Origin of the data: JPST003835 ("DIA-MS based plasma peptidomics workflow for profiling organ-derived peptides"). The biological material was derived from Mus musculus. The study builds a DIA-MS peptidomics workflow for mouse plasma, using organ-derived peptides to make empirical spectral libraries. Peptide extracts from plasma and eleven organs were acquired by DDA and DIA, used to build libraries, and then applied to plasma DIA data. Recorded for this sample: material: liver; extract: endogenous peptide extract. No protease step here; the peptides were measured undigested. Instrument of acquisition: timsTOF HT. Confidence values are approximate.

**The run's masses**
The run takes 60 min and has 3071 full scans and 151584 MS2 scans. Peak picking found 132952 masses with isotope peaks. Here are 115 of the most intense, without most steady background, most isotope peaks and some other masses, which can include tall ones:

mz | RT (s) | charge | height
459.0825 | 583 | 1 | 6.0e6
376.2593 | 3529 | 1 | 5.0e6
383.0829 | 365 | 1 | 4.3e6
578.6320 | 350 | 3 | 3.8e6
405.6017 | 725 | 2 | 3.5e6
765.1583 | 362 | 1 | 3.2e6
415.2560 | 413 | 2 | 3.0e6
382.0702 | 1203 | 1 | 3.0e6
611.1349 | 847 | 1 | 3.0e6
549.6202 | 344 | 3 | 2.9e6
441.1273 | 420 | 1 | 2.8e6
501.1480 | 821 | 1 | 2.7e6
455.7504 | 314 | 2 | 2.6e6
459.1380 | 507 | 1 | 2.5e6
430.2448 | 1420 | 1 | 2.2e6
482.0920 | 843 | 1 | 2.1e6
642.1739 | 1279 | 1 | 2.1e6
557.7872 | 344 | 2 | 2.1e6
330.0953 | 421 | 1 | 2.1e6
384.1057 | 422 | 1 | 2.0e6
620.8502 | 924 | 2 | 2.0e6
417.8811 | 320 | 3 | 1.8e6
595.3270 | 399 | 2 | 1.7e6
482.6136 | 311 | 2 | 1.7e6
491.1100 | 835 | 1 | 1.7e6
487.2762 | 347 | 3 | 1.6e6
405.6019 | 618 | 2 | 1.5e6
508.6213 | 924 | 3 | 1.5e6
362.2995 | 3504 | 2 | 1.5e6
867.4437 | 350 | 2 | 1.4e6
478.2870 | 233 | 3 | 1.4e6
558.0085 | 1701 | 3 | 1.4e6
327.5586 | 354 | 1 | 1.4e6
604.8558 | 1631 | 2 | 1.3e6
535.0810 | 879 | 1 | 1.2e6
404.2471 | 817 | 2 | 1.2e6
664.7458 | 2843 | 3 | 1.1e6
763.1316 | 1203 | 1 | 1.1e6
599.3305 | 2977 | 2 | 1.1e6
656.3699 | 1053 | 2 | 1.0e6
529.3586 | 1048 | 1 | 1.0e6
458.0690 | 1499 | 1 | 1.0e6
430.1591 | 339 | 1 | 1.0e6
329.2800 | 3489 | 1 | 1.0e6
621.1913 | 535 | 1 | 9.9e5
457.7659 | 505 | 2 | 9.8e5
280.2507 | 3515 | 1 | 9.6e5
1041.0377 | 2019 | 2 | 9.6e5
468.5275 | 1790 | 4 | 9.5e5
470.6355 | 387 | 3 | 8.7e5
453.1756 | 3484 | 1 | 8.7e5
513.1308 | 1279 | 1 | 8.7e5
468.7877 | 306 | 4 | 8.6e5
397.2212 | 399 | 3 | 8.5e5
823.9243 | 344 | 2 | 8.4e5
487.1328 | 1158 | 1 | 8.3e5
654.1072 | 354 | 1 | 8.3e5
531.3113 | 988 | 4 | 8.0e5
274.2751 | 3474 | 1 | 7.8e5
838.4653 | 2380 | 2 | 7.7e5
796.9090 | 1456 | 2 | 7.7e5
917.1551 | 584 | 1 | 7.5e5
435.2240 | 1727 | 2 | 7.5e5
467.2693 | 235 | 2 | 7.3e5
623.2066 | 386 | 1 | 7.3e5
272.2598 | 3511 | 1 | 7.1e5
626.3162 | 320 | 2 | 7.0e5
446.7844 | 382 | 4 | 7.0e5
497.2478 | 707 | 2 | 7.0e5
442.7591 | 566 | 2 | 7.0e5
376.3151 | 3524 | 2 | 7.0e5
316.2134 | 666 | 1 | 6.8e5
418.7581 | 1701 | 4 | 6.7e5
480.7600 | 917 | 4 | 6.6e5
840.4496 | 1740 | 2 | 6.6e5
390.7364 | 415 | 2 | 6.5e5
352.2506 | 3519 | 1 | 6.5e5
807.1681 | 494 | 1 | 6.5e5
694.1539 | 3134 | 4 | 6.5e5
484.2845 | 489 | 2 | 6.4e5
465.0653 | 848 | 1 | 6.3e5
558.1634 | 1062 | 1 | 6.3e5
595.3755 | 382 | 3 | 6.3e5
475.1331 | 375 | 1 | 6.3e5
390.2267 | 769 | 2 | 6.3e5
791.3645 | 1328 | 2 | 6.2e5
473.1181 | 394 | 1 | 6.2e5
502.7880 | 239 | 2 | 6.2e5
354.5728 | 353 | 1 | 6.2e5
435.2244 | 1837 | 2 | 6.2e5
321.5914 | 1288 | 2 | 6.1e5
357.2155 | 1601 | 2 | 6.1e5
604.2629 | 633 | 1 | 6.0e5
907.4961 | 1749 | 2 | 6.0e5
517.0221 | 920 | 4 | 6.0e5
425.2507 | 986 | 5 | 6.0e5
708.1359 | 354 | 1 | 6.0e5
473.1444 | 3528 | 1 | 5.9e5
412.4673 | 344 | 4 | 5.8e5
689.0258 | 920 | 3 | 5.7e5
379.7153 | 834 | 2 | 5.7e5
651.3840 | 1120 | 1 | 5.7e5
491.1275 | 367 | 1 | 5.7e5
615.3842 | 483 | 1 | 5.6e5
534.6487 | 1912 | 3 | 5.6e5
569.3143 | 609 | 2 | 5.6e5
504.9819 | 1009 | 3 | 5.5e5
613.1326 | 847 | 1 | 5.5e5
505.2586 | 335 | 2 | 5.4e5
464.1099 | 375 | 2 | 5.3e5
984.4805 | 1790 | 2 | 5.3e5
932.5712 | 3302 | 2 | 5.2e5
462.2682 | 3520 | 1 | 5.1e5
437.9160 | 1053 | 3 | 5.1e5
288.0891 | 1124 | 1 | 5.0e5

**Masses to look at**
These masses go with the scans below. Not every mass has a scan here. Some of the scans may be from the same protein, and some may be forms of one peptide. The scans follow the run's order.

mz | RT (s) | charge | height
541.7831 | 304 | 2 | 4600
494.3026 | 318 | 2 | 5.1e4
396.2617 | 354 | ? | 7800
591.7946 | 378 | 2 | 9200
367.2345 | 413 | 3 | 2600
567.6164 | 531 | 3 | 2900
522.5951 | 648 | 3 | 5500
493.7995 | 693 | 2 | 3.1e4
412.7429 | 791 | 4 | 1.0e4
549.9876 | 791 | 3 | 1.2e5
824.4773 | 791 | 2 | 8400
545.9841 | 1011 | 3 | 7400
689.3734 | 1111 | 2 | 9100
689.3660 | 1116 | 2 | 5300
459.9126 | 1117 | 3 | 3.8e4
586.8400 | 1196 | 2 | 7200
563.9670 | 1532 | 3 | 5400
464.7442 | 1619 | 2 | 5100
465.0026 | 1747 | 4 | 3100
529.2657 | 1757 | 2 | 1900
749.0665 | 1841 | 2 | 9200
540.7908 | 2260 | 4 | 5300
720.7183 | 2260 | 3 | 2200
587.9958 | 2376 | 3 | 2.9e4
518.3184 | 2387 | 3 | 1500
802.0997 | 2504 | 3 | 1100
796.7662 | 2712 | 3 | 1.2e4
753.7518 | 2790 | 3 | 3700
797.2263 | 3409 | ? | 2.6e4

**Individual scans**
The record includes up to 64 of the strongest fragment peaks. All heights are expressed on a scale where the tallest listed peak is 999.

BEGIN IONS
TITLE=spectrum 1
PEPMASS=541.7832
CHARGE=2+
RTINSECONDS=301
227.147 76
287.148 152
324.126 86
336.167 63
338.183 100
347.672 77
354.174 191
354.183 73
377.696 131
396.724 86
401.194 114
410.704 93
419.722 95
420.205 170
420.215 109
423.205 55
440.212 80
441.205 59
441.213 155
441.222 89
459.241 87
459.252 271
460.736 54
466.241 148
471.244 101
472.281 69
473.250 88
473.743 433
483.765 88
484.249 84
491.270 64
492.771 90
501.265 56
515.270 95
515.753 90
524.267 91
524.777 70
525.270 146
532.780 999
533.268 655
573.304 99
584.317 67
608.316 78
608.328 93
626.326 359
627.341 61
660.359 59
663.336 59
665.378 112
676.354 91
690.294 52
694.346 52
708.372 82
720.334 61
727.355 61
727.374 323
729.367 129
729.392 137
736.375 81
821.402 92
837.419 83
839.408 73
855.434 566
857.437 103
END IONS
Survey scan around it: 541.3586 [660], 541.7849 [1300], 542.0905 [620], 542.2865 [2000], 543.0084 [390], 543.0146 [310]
Peptide: QVQTGKSPHT
Est. probability: 0.99
Fragment ions: y3-H2O = 336.167, b3-H2O = 338.183, y3 = 354.174, y4-H2O = 423.205, b4-NH3 = 440.212, y4 = 441.205, b9-H2O 2+ = 473.250, b9-NH3 2+ = 473.743, p-H2O 2+ = 532.780, p-NH3 2+ = 533.268, y6-H2O = 608.316, y6 = 626.326, y7 = 727.374, b7 = 729.392, y8-H2O = 837.419, y8 = 855.434

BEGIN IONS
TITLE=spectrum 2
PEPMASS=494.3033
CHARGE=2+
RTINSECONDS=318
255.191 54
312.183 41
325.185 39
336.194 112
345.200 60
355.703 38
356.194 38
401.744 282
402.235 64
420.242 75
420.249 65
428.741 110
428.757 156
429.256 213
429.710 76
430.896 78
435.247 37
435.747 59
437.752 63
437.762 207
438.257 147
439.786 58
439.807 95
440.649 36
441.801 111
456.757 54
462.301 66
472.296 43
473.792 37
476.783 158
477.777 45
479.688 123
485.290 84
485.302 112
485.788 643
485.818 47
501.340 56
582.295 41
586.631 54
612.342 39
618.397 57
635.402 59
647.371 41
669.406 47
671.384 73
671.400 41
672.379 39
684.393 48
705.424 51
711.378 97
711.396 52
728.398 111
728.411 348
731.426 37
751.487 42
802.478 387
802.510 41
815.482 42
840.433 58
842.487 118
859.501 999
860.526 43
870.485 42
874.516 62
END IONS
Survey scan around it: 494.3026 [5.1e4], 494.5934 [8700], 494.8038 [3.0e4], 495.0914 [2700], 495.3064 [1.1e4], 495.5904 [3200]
Peptide: KGPSRTTKL
Est. probability: 0.99
Fragment ions: b7-H2O 2+ = 355.703, b7-NH3 2+ = 356.194, y7 2+ = 401.744, b8-NH3 2+ = 420.242, b8 2+ = 428.757, y4 = 462.301, p-H2O 2+ = 485.290, p-NH3 2+ = 485.788, y5 = 618.397, int PSRTTK = 671.384, y6 = 705.424, b7-NH3 = 711.378, b7 = 728.411, y7 = 802.478, y8-NH3 = 842.487, y8 = 859.501

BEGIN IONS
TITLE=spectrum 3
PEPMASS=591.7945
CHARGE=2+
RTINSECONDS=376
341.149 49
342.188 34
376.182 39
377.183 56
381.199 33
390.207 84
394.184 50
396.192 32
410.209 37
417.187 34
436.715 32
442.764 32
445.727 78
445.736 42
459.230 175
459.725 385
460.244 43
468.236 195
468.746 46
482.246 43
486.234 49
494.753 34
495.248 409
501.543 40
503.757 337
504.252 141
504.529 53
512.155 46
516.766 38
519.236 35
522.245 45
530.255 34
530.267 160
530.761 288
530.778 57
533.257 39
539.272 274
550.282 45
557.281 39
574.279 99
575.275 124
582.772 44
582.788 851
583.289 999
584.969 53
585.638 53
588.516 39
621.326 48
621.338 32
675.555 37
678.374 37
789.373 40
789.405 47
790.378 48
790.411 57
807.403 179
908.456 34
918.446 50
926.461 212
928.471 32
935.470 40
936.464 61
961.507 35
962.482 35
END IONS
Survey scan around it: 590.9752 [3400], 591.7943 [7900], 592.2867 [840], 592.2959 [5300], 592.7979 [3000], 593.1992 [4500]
Peptide: QQHRAWQAAS
Est. probability: 0.99
Fragment ions: y4 = 376.182, b3 = 394.184, b7-H2O 2+ = 459.230, b7-NH3 2+ = 459.725, b7 2+ = 468.236, b8-H2O 2+ = 494.753, b8-NH3 2+ = 495.248, b8 2+ = 503.757, b9-H2O 2+ = 530.267, b9-NH3 2+ = 530.761, b4-NH3 = 533.257, b9 2+ = 539.272, b4 = 550.282, p-H2O 2+ = 582.788, p-NH3 2+ = 583.289, b5 = 621.326, y7 = 789.405, b6-NH3 = 790.378, b6 = 807.403, y8-H2O = 908.456, b7-NH3 = 918.446, y8 = 926.461, b7 = 935.470

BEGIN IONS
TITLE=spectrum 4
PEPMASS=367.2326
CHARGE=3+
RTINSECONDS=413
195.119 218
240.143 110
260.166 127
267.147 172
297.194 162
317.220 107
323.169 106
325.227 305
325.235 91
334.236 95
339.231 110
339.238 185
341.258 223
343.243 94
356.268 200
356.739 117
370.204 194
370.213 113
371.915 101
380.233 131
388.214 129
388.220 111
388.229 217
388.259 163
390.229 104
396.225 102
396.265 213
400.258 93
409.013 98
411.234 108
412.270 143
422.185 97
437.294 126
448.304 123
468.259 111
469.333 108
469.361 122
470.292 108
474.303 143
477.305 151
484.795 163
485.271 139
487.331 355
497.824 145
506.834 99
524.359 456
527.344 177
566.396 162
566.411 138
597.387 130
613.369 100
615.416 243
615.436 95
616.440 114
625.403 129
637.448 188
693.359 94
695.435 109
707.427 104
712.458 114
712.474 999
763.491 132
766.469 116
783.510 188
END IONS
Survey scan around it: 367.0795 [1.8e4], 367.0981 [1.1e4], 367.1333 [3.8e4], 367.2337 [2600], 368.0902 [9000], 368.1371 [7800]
Peptide: STKAPKVKLQ
Est. probability: 0.99
Fragment ions: int KAP = 297.194, int PKV = 325.227, int VKL = 341.258, int KVK = 356.268, y6 2+ = 356.739, b4-H2O = 370.213, b4 = 388.220, y3 = 388.259, y4-NH3 = 470.292, b9 2+ = 477.305, b5 = 485.271, y4 = 487.331, y9-H2O 2+ = 497.824, y9 2+ = 506.834, b6 = 613.369, y5 = 615.416, y6-NH3 = 695.435, y6 = 712.474, y7-NH3 = 766.469, y7 = 783.510

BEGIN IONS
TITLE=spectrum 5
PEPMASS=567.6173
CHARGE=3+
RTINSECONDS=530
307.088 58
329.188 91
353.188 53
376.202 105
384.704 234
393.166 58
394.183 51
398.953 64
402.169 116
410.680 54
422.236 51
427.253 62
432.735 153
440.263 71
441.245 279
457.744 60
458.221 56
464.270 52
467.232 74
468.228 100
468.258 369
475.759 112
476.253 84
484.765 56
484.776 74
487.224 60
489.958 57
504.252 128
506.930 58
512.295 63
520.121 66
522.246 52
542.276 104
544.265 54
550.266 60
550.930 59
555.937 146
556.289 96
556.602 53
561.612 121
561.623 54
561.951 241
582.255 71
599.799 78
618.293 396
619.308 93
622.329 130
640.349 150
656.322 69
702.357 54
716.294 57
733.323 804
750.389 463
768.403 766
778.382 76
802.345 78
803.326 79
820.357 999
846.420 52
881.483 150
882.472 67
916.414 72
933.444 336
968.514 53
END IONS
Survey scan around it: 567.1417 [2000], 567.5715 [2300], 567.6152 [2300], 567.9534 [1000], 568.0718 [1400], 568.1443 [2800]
Peptide: EVRTPGQLSDNNSRQ
Est. probability: 0.99
Fragment ions: b7 2+ = 384.704, y7-NH3 2+ = 402.169, y7 2+ = 410.680, b8-NH3 2+ = 432.735, b8 2+ = 441.245, y8-H2O 2+ = 458.221, y8 2+ = 467.232, b4-H2O = 468.258, b9-H2O 2+ = 475.759, b9-NH3 2+ = 476.253, b9 2+ = 484.765, y4-NH3 = 487.224, y4 = 504.252, y9-H2O 2+ = 522.246, b10 2+ = 542.276, p-H2O 3+ = 561.612, p-NH3 3+ = 561.951, y5 = 618.293, b6-H2O = 622.329, b6 = 640.349, b12 2+ = 656.322, y6-NH3 = 716.294, y6 = 733.323, b7-H2O = 750.389, b7 = 768.403, y7-H2O = 802.345, y7-NH3 = 803.326, y7 = 820.357, b8 = 881.483, y8-NH3 = 916.414, y8 = 933.444, b9 = 968.514

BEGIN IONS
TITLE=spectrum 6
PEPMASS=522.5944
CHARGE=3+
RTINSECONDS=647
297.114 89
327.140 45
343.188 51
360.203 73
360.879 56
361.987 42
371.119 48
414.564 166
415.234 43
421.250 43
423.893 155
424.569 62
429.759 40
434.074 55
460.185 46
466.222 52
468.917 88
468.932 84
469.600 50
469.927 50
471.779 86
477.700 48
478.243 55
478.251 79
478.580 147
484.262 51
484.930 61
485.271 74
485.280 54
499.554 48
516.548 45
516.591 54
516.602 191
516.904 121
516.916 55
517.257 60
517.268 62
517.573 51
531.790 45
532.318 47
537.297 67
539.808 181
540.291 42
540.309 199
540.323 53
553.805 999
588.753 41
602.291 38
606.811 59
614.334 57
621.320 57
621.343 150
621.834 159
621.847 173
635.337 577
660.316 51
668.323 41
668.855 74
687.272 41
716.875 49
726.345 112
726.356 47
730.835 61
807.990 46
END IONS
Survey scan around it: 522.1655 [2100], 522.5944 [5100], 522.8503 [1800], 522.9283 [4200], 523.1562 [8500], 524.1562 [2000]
Peptide: RWIRTQQHYYD
Est. probability: 0.99
Fragment ions: y2 = 297.114, b2 = 343.188, b6 2+ = 421.250, y7 2+ = 477.700, b7 2+ = 485.271, p-H2O 3+ = 516.591, p-NH3 3+ = 516.916, b8 2+ = 553.805, b9 2+ = 635.337, b10 2+ = 716.875

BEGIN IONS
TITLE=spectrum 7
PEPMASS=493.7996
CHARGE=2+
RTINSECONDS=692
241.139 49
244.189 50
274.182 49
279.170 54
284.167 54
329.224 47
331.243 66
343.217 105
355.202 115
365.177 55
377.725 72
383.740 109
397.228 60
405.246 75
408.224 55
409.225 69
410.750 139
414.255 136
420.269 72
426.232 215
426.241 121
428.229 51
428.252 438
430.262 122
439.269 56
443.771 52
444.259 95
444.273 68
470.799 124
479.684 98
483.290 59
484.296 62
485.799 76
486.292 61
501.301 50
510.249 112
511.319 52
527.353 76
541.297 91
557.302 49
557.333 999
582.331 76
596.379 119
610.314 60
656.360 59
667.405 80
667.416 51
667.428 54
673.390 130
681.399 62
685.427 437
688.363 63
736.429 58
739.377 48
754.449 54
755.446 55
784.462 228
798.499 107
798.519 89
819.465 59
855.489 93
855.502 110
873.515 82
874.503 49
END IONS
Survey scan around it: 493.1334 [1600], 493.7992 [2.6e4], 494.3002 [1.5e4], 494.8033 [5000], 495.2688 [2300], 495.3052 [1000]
Peptide: TSLKPEKAL
Est. probability: 0.99
Fragment ions: a3 = 274.182, y5 2+ = 279.170, y6 2+ = 343.217, b8 2+ = 428.252, b4 = 430.262, y5 = 557.333, b6 = 656.360, y6-H2O = 667.416, y6 = 685.427, b7 = 784.462, y7 = 798.499, b8 = 855.489

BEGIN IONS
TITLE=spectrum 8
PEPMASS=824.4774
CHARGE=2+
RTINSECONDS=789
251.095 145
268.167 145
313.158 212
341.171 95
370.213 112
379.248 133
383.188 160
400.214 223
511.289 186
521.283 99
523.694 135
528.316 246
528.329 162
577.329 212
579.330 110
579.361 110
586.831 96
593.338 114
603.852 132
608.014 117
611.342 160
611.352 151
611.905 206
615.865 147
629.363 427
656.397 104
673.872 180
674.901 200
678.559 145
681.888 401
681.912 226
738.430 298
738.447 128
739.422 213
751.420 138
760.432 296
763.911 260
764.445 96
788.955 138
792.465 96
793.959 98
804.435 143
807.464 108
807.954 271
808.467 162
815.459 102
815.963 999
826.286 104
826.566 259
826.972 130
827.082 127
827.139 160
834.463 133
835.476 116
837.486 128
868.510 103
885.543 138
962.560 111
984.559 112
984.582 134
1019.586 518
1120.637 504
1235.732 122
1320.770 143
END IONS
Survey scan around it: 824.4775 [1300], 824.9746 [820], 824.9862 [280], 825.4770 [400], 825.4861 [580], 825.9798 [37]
Peptide: ATLNKTGKAVSYLGPK
Est. probability: 0.99
Fragment ions: b3-H2O = 268.167, b4-NH3 = 383.188, b4 = 400.214, b5-NH3 = 511.289, b5 = 528.316, y5 = 577.329, b6-H2O = 611.352, y12-H2O 2+ = 615.865, b6 = 629.363, y13 2+ = 681.888, y14 2+ = 738.430, b15 2+ = 751.420, y15 2+ = 788.955, p-H2O 2+ = 815.459, p-NH3 2+ = 815.963, y8 = 834.463, y9 = 962.560, b10 = 984.582, y10 = 1019.586, y11 = 1120.637

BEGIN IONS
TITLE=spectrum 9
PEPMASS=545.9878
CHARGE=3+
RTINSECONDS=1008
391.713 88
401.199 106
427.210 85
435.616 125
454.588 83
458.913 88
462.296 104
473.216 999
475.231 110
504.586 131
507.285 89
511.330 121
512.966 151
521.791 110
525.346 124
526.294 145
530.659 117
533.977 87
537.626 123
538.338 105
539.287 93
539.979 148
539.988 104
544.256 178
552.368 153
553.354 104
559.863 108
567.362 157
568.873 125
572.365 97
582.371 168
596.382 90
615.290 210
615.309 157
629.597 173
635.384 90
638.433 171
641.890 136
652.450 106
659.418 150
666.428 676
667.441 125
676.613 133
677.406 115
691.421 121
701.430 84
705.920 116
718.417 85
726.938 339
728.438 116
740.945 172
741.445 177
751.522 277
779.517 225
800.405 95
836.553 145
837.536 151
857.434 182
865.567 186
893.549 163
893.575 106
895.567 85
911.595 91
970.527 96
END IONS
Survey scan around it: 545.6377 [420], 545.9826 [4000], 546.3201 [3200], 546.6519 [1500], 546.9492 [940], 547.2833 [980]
Peptide: VPRTVIIGGKAAPGYH
Est. probability: 0.99
Fragment ions: y4 = 473.216, b10 2+ = 511.330, b11-NH3 2+ = 538.338, p-H2O 3+ = 539.979, y5 = 544.256, b5 = 553.354, int PRTVI = 567.362, b12 2+ = 582.371, y6 = 615.290, a6 = 638.433, b6 = 666.428, b15 2+ = 740.945, b15 2+ iso1 = 741.445, a7 = 751.522, b7 = 779.517, y8 = 800.405, y9 = 857.434, a9 = 865.567, b9 = 893.549, y10 = 970.527

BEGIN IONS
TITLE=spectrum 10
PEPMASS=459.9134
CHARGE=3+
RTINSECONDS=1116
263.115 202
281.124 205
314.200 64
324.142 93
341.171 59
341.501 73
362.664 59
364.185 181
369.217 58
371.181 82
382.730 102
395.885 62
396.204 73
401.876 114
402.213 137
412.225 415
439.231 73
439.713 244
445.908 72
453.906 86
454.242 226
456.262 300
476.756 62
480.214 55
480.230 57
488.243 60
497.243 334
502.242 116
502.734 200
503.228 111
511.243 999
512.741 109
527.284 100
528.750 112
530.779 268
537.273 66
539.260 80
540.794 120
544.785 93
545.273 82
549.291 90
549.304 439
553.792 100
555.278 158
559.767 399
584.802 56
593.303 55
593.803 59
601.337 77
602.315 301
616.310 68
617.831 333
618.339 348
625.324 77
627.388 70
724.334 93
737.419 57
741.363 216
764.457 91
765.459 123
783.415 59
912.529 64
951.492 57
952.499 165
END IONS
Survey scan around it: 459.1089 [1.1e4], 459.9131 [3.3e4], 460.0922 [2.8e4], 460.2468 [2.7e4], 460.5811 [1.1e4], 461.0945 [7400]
Peptide: [+42.0106]-THWFHRNPLK
Est. probability: 0.99
Fragment ions: b2-H2O = 263.115, b2 = 281.124, y5 2+ = 314.200, y6 2+ = 382.730, y9 3+ = 412.225, p-H2O 3+ = 453.906, p-NH3 3+ = 454.242, y7 2+ = 456.262, b7-H2O 2+ = 502.242, b7-NH3 2+ = 502.734, b7 2+ = 511.243, y8-NH3 2+ = 540.794, y8 2+ = 549.304, int FHRN = 555.278, b8 2+ = 559.767, b9 2+ = 616.310, y9 2+ = 617.831, y5 = 627.388, y6 = 764.457

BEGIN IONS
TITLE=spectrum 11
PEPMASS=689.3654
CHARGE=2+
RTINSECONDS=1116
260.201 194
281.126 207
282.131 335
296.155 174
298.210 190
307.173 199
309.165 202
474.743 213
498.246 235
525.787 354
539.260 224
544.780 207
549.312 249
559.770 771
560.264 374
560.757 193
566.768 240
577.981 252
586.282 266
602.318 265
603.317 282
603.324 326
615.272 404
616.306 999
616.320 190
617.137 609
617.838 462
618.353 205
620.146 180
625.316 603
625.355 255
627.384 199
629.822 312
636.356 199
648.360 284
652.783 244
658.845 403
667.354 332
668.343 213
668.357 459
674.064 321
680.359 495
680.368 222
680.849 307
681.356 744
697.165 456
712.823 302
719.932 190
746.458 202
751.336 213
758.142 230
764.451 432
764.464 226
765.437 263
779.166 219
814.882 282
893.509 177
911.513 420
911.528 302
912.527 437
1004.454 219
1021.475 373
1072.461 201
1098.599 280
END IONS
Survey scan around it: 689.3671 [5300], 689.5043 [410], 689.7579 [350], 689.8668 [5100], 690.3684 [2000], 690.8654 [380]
The same neutral mass as scan 10, at another charge and at about the same time. The peaks in common include scan 10's b2, b8 2+, b9 2+, y5, y6, y8 2+ and y9 2+.
Peptide: [+42.0106]-THWFHRNPLK
Est. probability: 0.99
Fragment ions: y2 = 260.201, b2 = 281.126, y8 2+ = 549.312, b8 2+ = 559.770, b9 2+ = 616.306, y9 2+ = 617.838, y5 = 627.384, p-H2O 2+ = 680.359, p-NH3 2+ = 680.849, b5 = 751.336, y6 = 764.451, y7 = 911.528, b7-NH3 = 1004.454, b7 = 1021.475

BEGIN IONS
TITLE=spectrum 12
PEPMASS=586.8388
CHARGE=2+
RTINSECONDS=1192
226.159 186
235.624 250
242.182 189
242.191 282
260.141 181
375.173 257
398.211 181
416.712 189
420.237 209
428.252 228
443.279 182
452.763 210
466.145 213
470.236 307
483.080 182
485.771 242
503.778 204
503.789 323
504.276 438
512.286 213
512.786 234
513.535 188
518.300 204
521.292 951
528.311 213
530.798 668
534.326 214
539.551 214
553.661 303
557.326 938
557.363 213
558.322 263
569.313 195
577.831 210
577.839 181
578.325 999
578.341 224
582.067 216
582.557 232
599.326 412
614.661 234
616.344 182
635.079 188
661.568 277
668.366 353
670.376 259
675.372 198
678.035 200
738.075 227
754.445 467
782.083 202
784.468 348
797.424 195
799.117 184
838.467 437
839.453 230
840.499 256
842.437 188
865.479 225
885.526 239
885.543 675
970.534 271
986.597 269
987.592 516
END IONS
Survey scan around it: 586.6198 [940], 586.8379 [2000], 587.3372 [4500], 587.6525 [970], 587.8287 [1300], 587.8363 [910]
Against scan 7, this peptide measures about 186.08 Da heavier. Recurring here: that scan's y5. Moved by the same mass, divided by the ion's charge: scan 7's b4 to 616.344 (b5 here), b6 to 842.437 (b7 here), b7 to 970.534 (b8 here), b8 2+ to 521.292 (b9 2+ here).
Peptide: WTSLKPEKAL
Est. probability: 0.99
Fragment ions: a2 = 260.141, b3 = 375.173, y8 2+ = 443.279, b4-H2O = 470.236, b8 2+ = 485.771, b9-H2O 2+ = 512.286, b9-NH3 2+ = 512.786, b9 2+ = 521.292, y5 = 557.326, p-H2O 2+ = 577.831, p-NH3 2+ = 578.325, b5-NH3 = 599.326, b5 = 616.344, b7 = 842.437, y8 = 885.543, b8 = 970.534, y9 = 986.597

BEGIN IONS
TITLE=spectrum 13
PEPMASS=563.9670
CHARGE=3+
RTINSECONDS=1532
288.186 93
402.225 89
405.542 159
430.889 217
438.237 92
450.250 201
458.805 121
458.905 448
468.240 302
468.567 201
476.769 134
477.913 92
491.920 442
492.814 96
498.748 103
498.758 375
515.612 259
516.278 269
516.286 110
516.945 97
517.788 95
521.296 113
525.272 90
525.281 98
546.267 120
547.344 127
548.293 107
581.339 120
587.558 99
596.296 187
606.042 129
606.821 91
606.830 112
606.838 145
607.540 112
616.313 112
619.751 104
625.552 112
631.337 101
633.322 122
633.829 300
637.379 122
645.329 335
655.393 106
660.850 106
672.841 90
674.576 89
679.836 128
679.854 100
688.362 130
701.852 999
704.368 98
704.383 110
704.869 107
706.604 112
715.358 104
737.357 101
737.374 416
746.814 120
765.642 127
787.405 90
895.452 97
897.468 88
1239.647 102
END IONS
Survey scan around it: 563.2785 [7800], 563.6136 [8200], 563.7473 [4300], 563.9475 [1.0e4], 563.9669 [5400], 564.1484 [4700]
Peptide: [+42.0106]-AGLGHPSAFGRATHAVV
Est. probability: 0.90
Fragment ions: y12 2+ = 606.830, b13 2+ = 633.322, b14 2+ = 701.852, b8-H2O = 715.358, b15 2+ = 737.374

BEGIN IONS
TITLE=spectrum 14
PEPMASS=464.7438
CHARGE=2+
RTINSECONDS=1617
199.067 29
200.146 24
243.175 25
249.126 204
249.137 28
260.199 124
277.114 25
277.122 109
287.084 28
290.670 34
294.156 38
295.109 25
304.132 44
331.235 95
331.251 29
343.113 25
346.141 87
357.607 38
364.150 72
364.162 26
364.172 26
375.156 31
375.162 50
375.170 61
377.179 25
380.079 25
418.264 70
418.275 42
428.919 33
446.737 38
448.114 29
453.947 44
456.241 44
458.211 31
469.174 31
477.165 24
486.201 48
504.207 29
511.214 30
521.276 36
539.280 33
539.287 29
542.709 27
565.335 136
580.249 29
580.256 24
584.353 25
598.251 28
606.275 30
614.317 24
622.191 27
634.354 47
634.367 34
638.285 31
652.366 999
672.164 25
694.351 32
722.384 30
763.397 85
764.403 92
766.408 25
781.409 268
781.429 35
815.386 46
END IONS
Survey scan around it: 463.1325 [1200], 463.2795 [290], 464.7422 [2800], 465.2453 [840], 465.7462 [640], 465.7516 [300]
Peptide: FESFSAKL
Est. probability: 0.99
Fragment ions: y2-NH3 = 243.175, a2 = 249.126, y2 = 260.199, b2 = 277.122, y3 = 331.235, b3-H2O = 346.141, b3 = 364.150, y4 = 418.264, b4 = 511.214, y5 = 565.335, b5-H2O = 580.249, b5 = 598.251, y6-H2O = 634.354, y6 = 652.366, y7-H2O = 763.397, y7 = 781.409

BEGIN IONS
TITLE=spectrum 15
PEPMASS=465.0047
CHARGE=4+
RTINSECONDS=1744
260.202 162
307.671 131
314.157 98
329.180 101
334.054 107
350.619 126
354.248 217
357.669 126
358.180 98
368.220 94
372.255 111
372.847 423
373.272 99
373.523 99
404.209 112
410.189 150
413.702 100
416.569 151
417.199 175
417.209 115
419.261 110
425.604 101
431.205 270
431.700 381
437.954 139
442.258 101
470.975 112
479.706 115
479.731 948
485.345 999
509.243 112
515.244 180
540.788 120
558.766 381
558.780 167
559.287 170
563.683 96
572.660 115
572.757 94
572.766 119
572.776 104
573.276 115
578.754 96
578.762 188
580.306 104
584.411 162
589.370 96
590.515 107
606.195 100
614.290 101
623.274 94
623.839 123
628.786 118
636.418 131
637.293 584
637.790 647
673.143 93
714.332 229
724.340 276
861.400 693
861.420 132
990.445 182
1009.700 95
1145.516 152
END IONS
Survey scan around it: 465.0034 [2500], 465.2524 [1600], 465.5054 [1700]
Peptide: HFGRSEFPWEVPKKL
Est. probability: 0.90
Fragment ions: a3 = 314.157, int PKK = 354.248, b6 2+ = 357.669, b7 2+ = 431.205, b8 2+ = 479.731, y4 = 485.345, b9 2+ = 572.766, y5 = 584.411, b10-NH3 2+ = 628.786, b10 2+ = 637.293, b10 2+ iso1 = 637.790, b6 = 714.332, b7 = 861.400

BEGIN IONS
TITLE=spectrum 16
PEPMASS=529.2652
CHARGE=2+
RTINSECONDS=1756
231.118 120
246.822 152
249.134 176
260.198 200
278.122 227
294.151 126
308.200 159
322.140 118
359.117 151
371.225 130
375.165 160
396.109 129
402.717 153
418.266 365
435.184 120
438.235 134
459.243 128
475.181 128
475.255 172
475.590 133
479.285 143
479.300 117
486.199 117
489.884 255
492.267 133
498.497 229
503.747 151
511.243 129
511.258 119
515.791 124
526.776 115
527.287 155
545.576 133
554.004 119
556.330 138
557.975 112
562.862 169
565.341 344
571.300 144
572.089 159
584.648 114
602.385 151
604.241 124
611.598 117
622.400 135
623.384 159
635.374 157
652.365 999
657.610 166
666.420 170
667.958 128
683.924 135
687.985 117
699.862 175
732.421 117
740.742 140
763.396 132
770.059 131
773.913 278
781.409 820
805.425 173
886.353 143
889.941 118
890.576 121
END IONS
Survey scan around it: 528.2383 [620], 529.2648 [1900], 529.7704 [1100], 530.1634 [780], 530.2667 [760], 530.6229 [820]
Against scan 14, the neutral mass is about 129.04 Da heavier. The peaks in common include that scan's y2, y4, y5, y6 and y7.
Peptide: EFESFSAKL
Est. probability: 0.99
Fragment ions: y2 = 260.198, int SFS = 322.140, y4 = 418.266, b4-H2O = 475.181, y5 = 565.341, y6 = 652.365, y7-H2O = 763.396, y7 = 781.409

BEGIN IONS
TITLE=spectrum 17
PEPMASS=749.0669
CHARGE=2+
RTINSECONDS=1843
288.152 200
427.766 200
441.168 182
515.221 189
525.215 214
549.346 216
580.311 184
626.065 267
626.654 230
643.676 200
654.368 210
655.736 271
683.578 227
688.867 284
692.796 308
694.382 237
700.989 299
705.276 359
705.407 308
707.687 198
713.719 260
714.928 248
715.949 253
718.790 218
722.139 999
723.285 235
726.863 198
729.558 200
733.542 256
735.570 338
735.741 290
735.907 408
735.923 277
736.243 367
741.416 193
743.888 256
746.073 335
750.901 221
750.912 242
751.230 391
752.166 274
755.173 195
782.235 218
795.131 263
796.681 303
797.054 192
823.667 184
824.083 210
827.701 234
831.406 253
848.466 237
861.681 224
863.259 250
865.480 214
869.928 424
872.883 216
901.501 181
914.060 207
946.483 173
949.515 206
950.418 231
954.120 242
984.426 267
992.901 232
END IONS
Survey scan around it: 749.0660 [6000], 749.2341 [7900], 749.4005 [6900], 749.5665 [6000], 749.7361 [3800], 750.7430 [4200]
Peptide: none found

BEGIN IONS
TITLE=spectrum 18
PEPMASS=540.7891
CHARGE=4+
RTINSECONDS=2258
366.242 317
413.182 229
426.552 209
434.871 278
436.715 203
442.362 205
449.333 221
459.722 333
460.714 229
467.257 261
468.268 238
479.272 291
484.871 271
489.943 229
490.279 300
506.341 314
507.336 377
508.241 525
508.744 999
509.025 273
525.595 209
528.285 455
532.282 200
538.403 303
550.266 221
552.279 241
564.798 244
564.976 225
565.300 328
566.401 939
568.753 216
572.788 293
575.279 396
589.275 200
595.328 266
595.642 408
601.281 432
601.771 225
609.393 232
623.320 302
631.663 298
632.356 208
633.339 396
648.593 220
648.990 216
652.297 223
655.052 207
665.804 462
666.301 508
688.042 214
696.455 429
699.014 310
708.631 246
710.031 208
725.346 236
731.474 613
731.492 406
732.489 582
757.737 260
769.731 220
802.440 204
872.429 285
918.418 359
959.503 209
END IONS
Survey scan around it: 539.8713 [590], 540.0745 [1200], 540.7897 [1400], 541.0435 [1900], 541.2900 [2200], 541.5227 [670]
Peptide: GHFGRSEFPWEVPKKLVF
Est. probability: 0.90
Fragment ions: y6 2+ = 366.242, b8 2+ = 459.722, y4 = 506.341, b9 2+ = 508.241, b14 3+ = 552.279, b10 2+ = 601.281, b11 2+ = 665.804, b11 2+ iso1 = 666.301, y6 = 731.474, b8 = 918.418

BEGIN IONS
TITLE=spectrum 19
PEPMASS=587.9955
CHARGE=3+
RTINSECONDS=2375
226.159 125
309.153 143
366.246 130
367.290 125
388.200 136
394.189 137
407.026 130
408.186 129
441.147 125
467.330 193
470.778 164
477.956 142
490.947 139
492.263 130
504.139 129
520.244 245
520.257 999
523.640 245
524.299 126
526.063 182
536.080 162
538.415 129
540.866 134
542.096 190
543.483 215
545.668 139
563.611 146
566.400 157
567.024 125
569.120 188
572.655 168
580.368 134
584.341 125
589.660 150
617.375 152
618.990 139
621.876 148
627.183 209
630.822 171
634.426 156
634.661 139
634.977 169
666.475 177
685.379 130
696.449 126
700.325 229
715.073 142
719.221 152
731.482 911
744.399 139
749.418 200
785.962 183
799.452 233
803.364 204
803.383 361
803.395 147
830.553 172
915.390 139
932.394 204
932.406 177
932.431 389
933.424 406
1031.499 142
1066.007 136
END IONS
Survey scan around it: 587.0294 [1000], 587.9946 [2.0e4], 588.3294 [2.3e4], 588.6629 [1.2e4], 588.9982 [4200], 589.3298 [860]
Against scan 18, the neutral mass is about 398.16 Da lighter. Recurring here: scan 18's y6 and y6 2+. Shifted by that mass, divided by the ion's charge: scan 18's b8 to 520.257 (b4 here), b9 2+ to 309.153 (b5 2+ here).
Peptide: RSEFPWEVPKKLVF
Est. probability: 0.99
Fragment ions: b5 2+ = 309.153, y6 2+ = 366.246, b4 = 520.257, y10 2+ = 621.876, y5 = 634.426, y6 = 731.482, b12 2+ = 749.418, b6 = 803.383, y7 = 830.553, b7-NH3 = 915.390, b7 = 932.431, b8 = 1031.499

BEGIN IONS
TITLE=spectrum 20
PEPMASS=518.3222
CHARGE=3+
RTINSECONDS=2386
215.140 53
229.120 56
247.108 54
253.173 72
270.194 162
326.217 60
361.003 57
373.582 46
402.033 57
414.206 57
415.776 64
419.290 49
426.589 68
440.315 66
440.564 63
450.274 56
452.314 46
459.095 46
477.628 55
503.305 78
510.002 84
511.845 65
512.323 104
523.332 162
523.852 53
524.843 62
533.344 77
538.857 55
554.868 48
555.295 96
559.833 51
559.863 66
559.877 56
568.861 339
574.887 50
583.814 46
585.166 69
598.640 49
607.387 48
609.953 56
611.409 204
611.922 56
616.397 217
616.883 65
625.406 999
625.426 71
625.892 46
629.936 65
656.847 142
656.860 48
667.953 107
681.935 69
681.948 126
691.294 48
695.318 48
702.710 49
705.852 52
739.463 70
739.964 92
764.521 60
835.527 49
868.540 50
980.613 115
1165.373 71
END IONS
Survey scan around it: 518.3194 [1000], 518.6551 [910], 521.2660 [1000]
Peptide: LRPGVKLTLSALIDG
Est. probability: 0.99
Fragment ions: int LT = 215.140, int ID = 229.120, b2 = 270.194, b6 2+ = 326.217, p-H2O 3+ = 512.323, b5 = 523.332, b10 2+ = 533.344, b11-H2O 2+ = 559.863, b11 2+ = 568.861, b12-H2O 2+ = 616.397, b12 2+ = 625.406, b13 2+ = 681.948, b14 2+ = 739.463, b14 2+ iso1 = 739.964, b7 = 764.521

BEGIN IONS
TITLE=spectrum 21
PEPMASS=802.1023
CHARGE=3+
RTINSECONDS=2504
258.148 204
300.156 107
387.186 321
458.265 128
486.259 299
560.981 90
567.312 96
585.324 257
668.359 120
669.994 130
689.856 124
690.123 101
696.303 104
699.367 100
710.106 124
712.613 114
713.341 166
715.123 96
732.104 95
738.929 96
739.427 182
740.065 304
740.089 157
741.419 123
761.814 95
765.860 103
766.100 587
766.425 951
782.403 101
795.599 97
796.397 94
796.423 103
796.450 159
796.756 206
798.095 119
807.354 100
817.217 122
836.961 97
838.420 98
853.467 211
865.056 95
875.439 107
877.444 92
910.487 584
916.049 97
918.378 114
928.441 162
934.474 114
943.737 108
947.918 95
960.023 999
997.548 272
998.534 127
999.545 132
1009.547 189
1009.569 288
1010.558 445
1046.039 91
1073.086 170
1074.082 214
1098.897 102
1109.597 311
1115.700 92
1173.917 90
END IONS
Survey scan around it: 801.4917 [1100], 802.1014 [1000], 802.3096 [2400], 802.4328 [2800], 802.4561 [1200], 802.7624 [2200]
Peptide: SVAEVVNNDPM[+15.9949]VGSKLKVIFLE
Est. probability: 0.90
Fragment ions: b3 = 258.148, int VAE = 300.156, b4 = 387.186, a5 = 458.265, b5 = 486.259, b6-H2O = 567.312, b6 = 585.324, b7 = 699.367, y13 2+ = 738.929, y20 3+ = 740.065, b8-NH3 = 796.397, p-NH3 3+ = 796.423, y14 2+ = 796.450, p-NH3 3+ iso1 = 796.756, y15 2+ = 853.467, y16 2+ = 910.487, b9 = 928.441, y17 2+ = 960.023, y18 2+ = 1009.547, y19 2+ = 1074.082, y20 2+ = 1109.597, y10-H2O = 1115.700

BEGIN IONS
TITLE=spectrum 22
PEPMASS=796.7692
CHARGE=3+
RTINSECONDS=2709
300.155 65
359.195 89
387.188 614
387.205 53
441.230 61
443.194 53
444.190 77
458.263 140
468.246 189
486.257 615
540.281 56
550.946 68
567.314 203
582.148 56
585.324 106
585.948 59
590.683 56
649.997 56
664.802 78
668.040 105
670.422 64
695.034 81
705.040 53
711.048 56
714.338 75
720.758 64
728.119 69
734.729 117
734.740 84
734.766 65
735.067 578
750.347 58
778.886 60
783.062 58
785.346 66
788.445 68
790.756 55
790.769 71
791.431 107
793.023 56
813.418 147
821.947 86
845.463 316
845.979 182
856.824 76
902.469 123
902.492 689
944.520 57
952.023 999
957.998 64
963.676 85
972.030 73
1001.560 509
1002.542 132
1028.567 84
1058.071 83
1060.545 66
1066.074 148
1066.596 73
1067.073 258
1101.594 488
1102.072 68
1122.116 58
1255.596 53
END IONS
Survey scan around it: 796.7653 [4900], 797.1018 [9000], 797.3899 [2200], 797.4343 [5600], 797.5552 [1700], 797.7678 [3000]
Compared with scan 21, the neutral mass is about 16.00 Da lighter. Recurring here: scan 21's b4, b5 and b6. Moved by the same mass, divided by the ion's charge: scan 21's y14 2+ to 788.445, y15 2+ to 845.463, y16 2+ to 902.492, y17 2+ to 952.023, y18 2+ to 1001.560.
Peptide: SVAEVVNNDPMVGSKLKVIFLE
Est. probability: 0.90
Fragment ions: int VAE = 300.155, a4 = 359.195, b4 = 387.188, int DPMV = 443.194, a5 = 458.263, b5-H2O = 468.246, b5 = 486.257, b6-H2O = 567.314, b6 = 585.324, y20 3+ = 734.729, y14 2+ = 788.445, p-H2O 3+ = 790.769, b8 = 813.418, y15 2+ = 845.463, y16 2+ = 902.492, y17 2+ = 952.023, y18 2+ = 1001.560, y19 2+ = 1066.074, y20 2+ = 1101.594, b12 = 1255.596

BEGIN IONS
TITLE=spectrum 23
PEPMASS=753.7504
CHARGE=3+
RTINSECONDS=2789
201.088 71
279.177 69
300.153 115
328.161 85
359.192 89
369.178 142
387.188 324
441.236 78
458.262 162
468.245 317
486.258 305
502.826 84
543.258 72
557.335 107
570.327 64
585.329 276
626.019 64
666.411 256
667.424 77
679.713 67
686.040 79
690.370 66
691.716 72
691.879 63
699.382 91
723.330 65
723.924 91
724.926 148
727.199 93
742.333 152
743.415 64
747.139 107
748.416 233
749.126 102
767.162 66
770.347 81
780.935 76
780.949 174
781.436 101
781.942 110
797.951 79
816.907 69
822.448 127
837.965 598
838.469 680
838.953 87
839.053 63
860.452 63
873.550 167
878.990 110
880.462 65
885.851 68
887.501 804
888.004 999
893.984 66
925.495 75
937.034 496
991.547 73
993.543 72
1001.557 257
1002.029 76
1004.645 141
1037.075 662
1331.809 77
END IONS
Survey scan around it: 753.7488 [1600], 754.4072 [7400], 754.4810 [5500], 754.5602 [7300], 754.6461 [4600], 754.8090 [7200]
Relative to scan 22, this peptide measures about 129.06 Da lighter. Shared peaks include scan 22's b4, b5 and b6. Shifted by that mass, divided by the ion's charge: that scan's y14 2+ to 723.924 (y13 2+ here), y15 2+ to 780.949 (y14 2+ here), y16 2+ to 837.965 (y15 2+ here), y17 2+ to 887.501 (y16 2+ here), y18 2+ to 937.034 (y17 2+ here).
Peptide: SVAEVVNNDPMVGSKLKVIFL
Est. probability: 0.90
Fragment ions: int AE = 201.088, int VAE = 300.153, int VNN = 328.161, a4 = 359.192, b4-H2O = 369.178, b4 = 387.188, a5 = 458.262, b5-H2O = 468.245, b5 = 486.258, y9 2+ = 502.826, b6 = 585.329, y12 2+ = 666.411, y19 3+ = 691.716, y13 2+ = 723.924, y14 2+ = 780.949, y15 2+ = 837.965, y15 2+ iso1 = 838.469, y16-NH3 2+ = 878.990, y16 2+ = 887.501, y16 2+ iso1 = 888.004, b18-H2O 2+ = 925.495, y17 2+ = 937.034, y18 2+ = 1001.557, y9 = 1004.645, y19 2+ = 1037.075, y12 = 1331.809

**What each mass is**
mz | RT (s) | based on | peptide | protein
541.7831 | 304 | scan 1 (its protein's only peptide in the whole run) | QVQTGKSPHT | Slc22a1 (rests on one peptide)
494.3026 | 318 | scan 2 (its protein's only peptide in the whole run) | KGPSRTTKL | Dmgdh (rests on one peptide)
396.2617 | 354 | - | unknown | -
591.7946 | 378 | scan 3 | QQHRAWQAAS | Ndufv1
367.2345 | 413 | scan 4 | STKAPKVKLQ | Nolc1
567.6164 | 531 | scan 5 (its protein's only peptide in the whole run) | EVRTPGQLSDNNSRQ | Vps26b (rests on one peptide)
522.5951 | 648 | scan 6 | RWIRTQQHYYD | Pygl
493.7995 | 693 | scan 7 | TSLKPEKAL | Rdh16
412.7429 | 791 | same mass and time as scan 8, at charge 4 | ATLNKTGKAVSYLGPK | Atox1
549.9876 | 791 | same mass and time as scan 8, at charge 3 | ATLNKTGKAVSYLGPK | Atox1
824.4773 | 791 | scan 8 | ATLNKTGKAVSYLGPK | Atox1
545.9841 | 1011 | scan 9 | VPRTVIIGGKAAPGYH | Pygl
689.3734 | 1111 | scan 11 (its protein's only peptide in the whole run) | [+42.0106]-THWFHRNPLK | Brox (rests on one peptide)
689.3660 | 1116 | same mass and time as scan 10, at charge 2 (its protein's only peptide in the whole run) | [+42.0106]-THWFHRNPLK | Brox (rests on one peptide)
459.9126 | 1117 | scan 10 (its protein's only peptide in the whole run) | [+42.0106]-THWFHRNPLK | Brox (rests on one peptide)
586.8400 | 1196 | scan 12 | WTSLKPEKAL | Rdh16
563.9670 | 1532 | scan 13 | [+42.0106]-AGLGHPSAFGRATHAVV | Ddah1
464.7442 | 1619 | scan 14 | FESFSAKL | Decr2
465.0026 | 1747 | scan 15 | HFGRSEFPWEVPKKL | Mat1a
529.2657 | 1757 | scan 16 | EFESFSAKL | Decr2
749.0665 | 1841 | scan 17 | unknown | -
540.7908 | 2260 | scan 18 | GHFGRSEFPWEVPKKLVF | Mat1a
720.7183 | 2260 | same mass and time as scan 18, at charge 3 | GHFGRSEFPWEVPKKLVF | Mat1a
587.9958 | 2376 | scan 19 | RSEFPWEVPKKLVF | Mat1a
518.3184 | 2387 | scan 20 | LRPGVKLTLSALIDG | Vdac3
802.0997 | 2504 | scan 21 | SVAEVVNNDPM[+15.9949]VGSKLKVIFLE | Pygl
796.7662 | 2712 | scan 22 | SVAEVVNNDPMVGSKLKVIFLE | Pygl
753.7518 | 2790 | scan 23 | SVAEVVNNDPMVGSKLKVIFL | Pygl
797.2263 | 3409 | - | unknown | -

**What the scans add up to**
- Scans 6, 9, 21, 22 and 23: 4 peptides of Glycogen phosphorylase, liver form (Pygl, Q9ET01). These scans cover residues 67-77, 600-615 and 626-647 of its 850 residues.
- Scans 7 and 12: 2 peptides of Retinol dehydrogenase 16 (Rdh16, O54909). These scans cover residues 308-317 of its 317 residues.
- Scans 14 and 16: 2 peptides of Peroxisomal 2,4-dienoyl-CoA reductase [(3E)-enoyl-CoA-producing] (Decr2, Q9WV68). These scans cover residues 284-292 of its 292 residues.
- Scans 15, 18 and 19: 3 peptides of S-adenosylmethionine synthase isoform type-1 (Mat1a, Q91X83). These scans cover residues 379-396 of its 396 residues.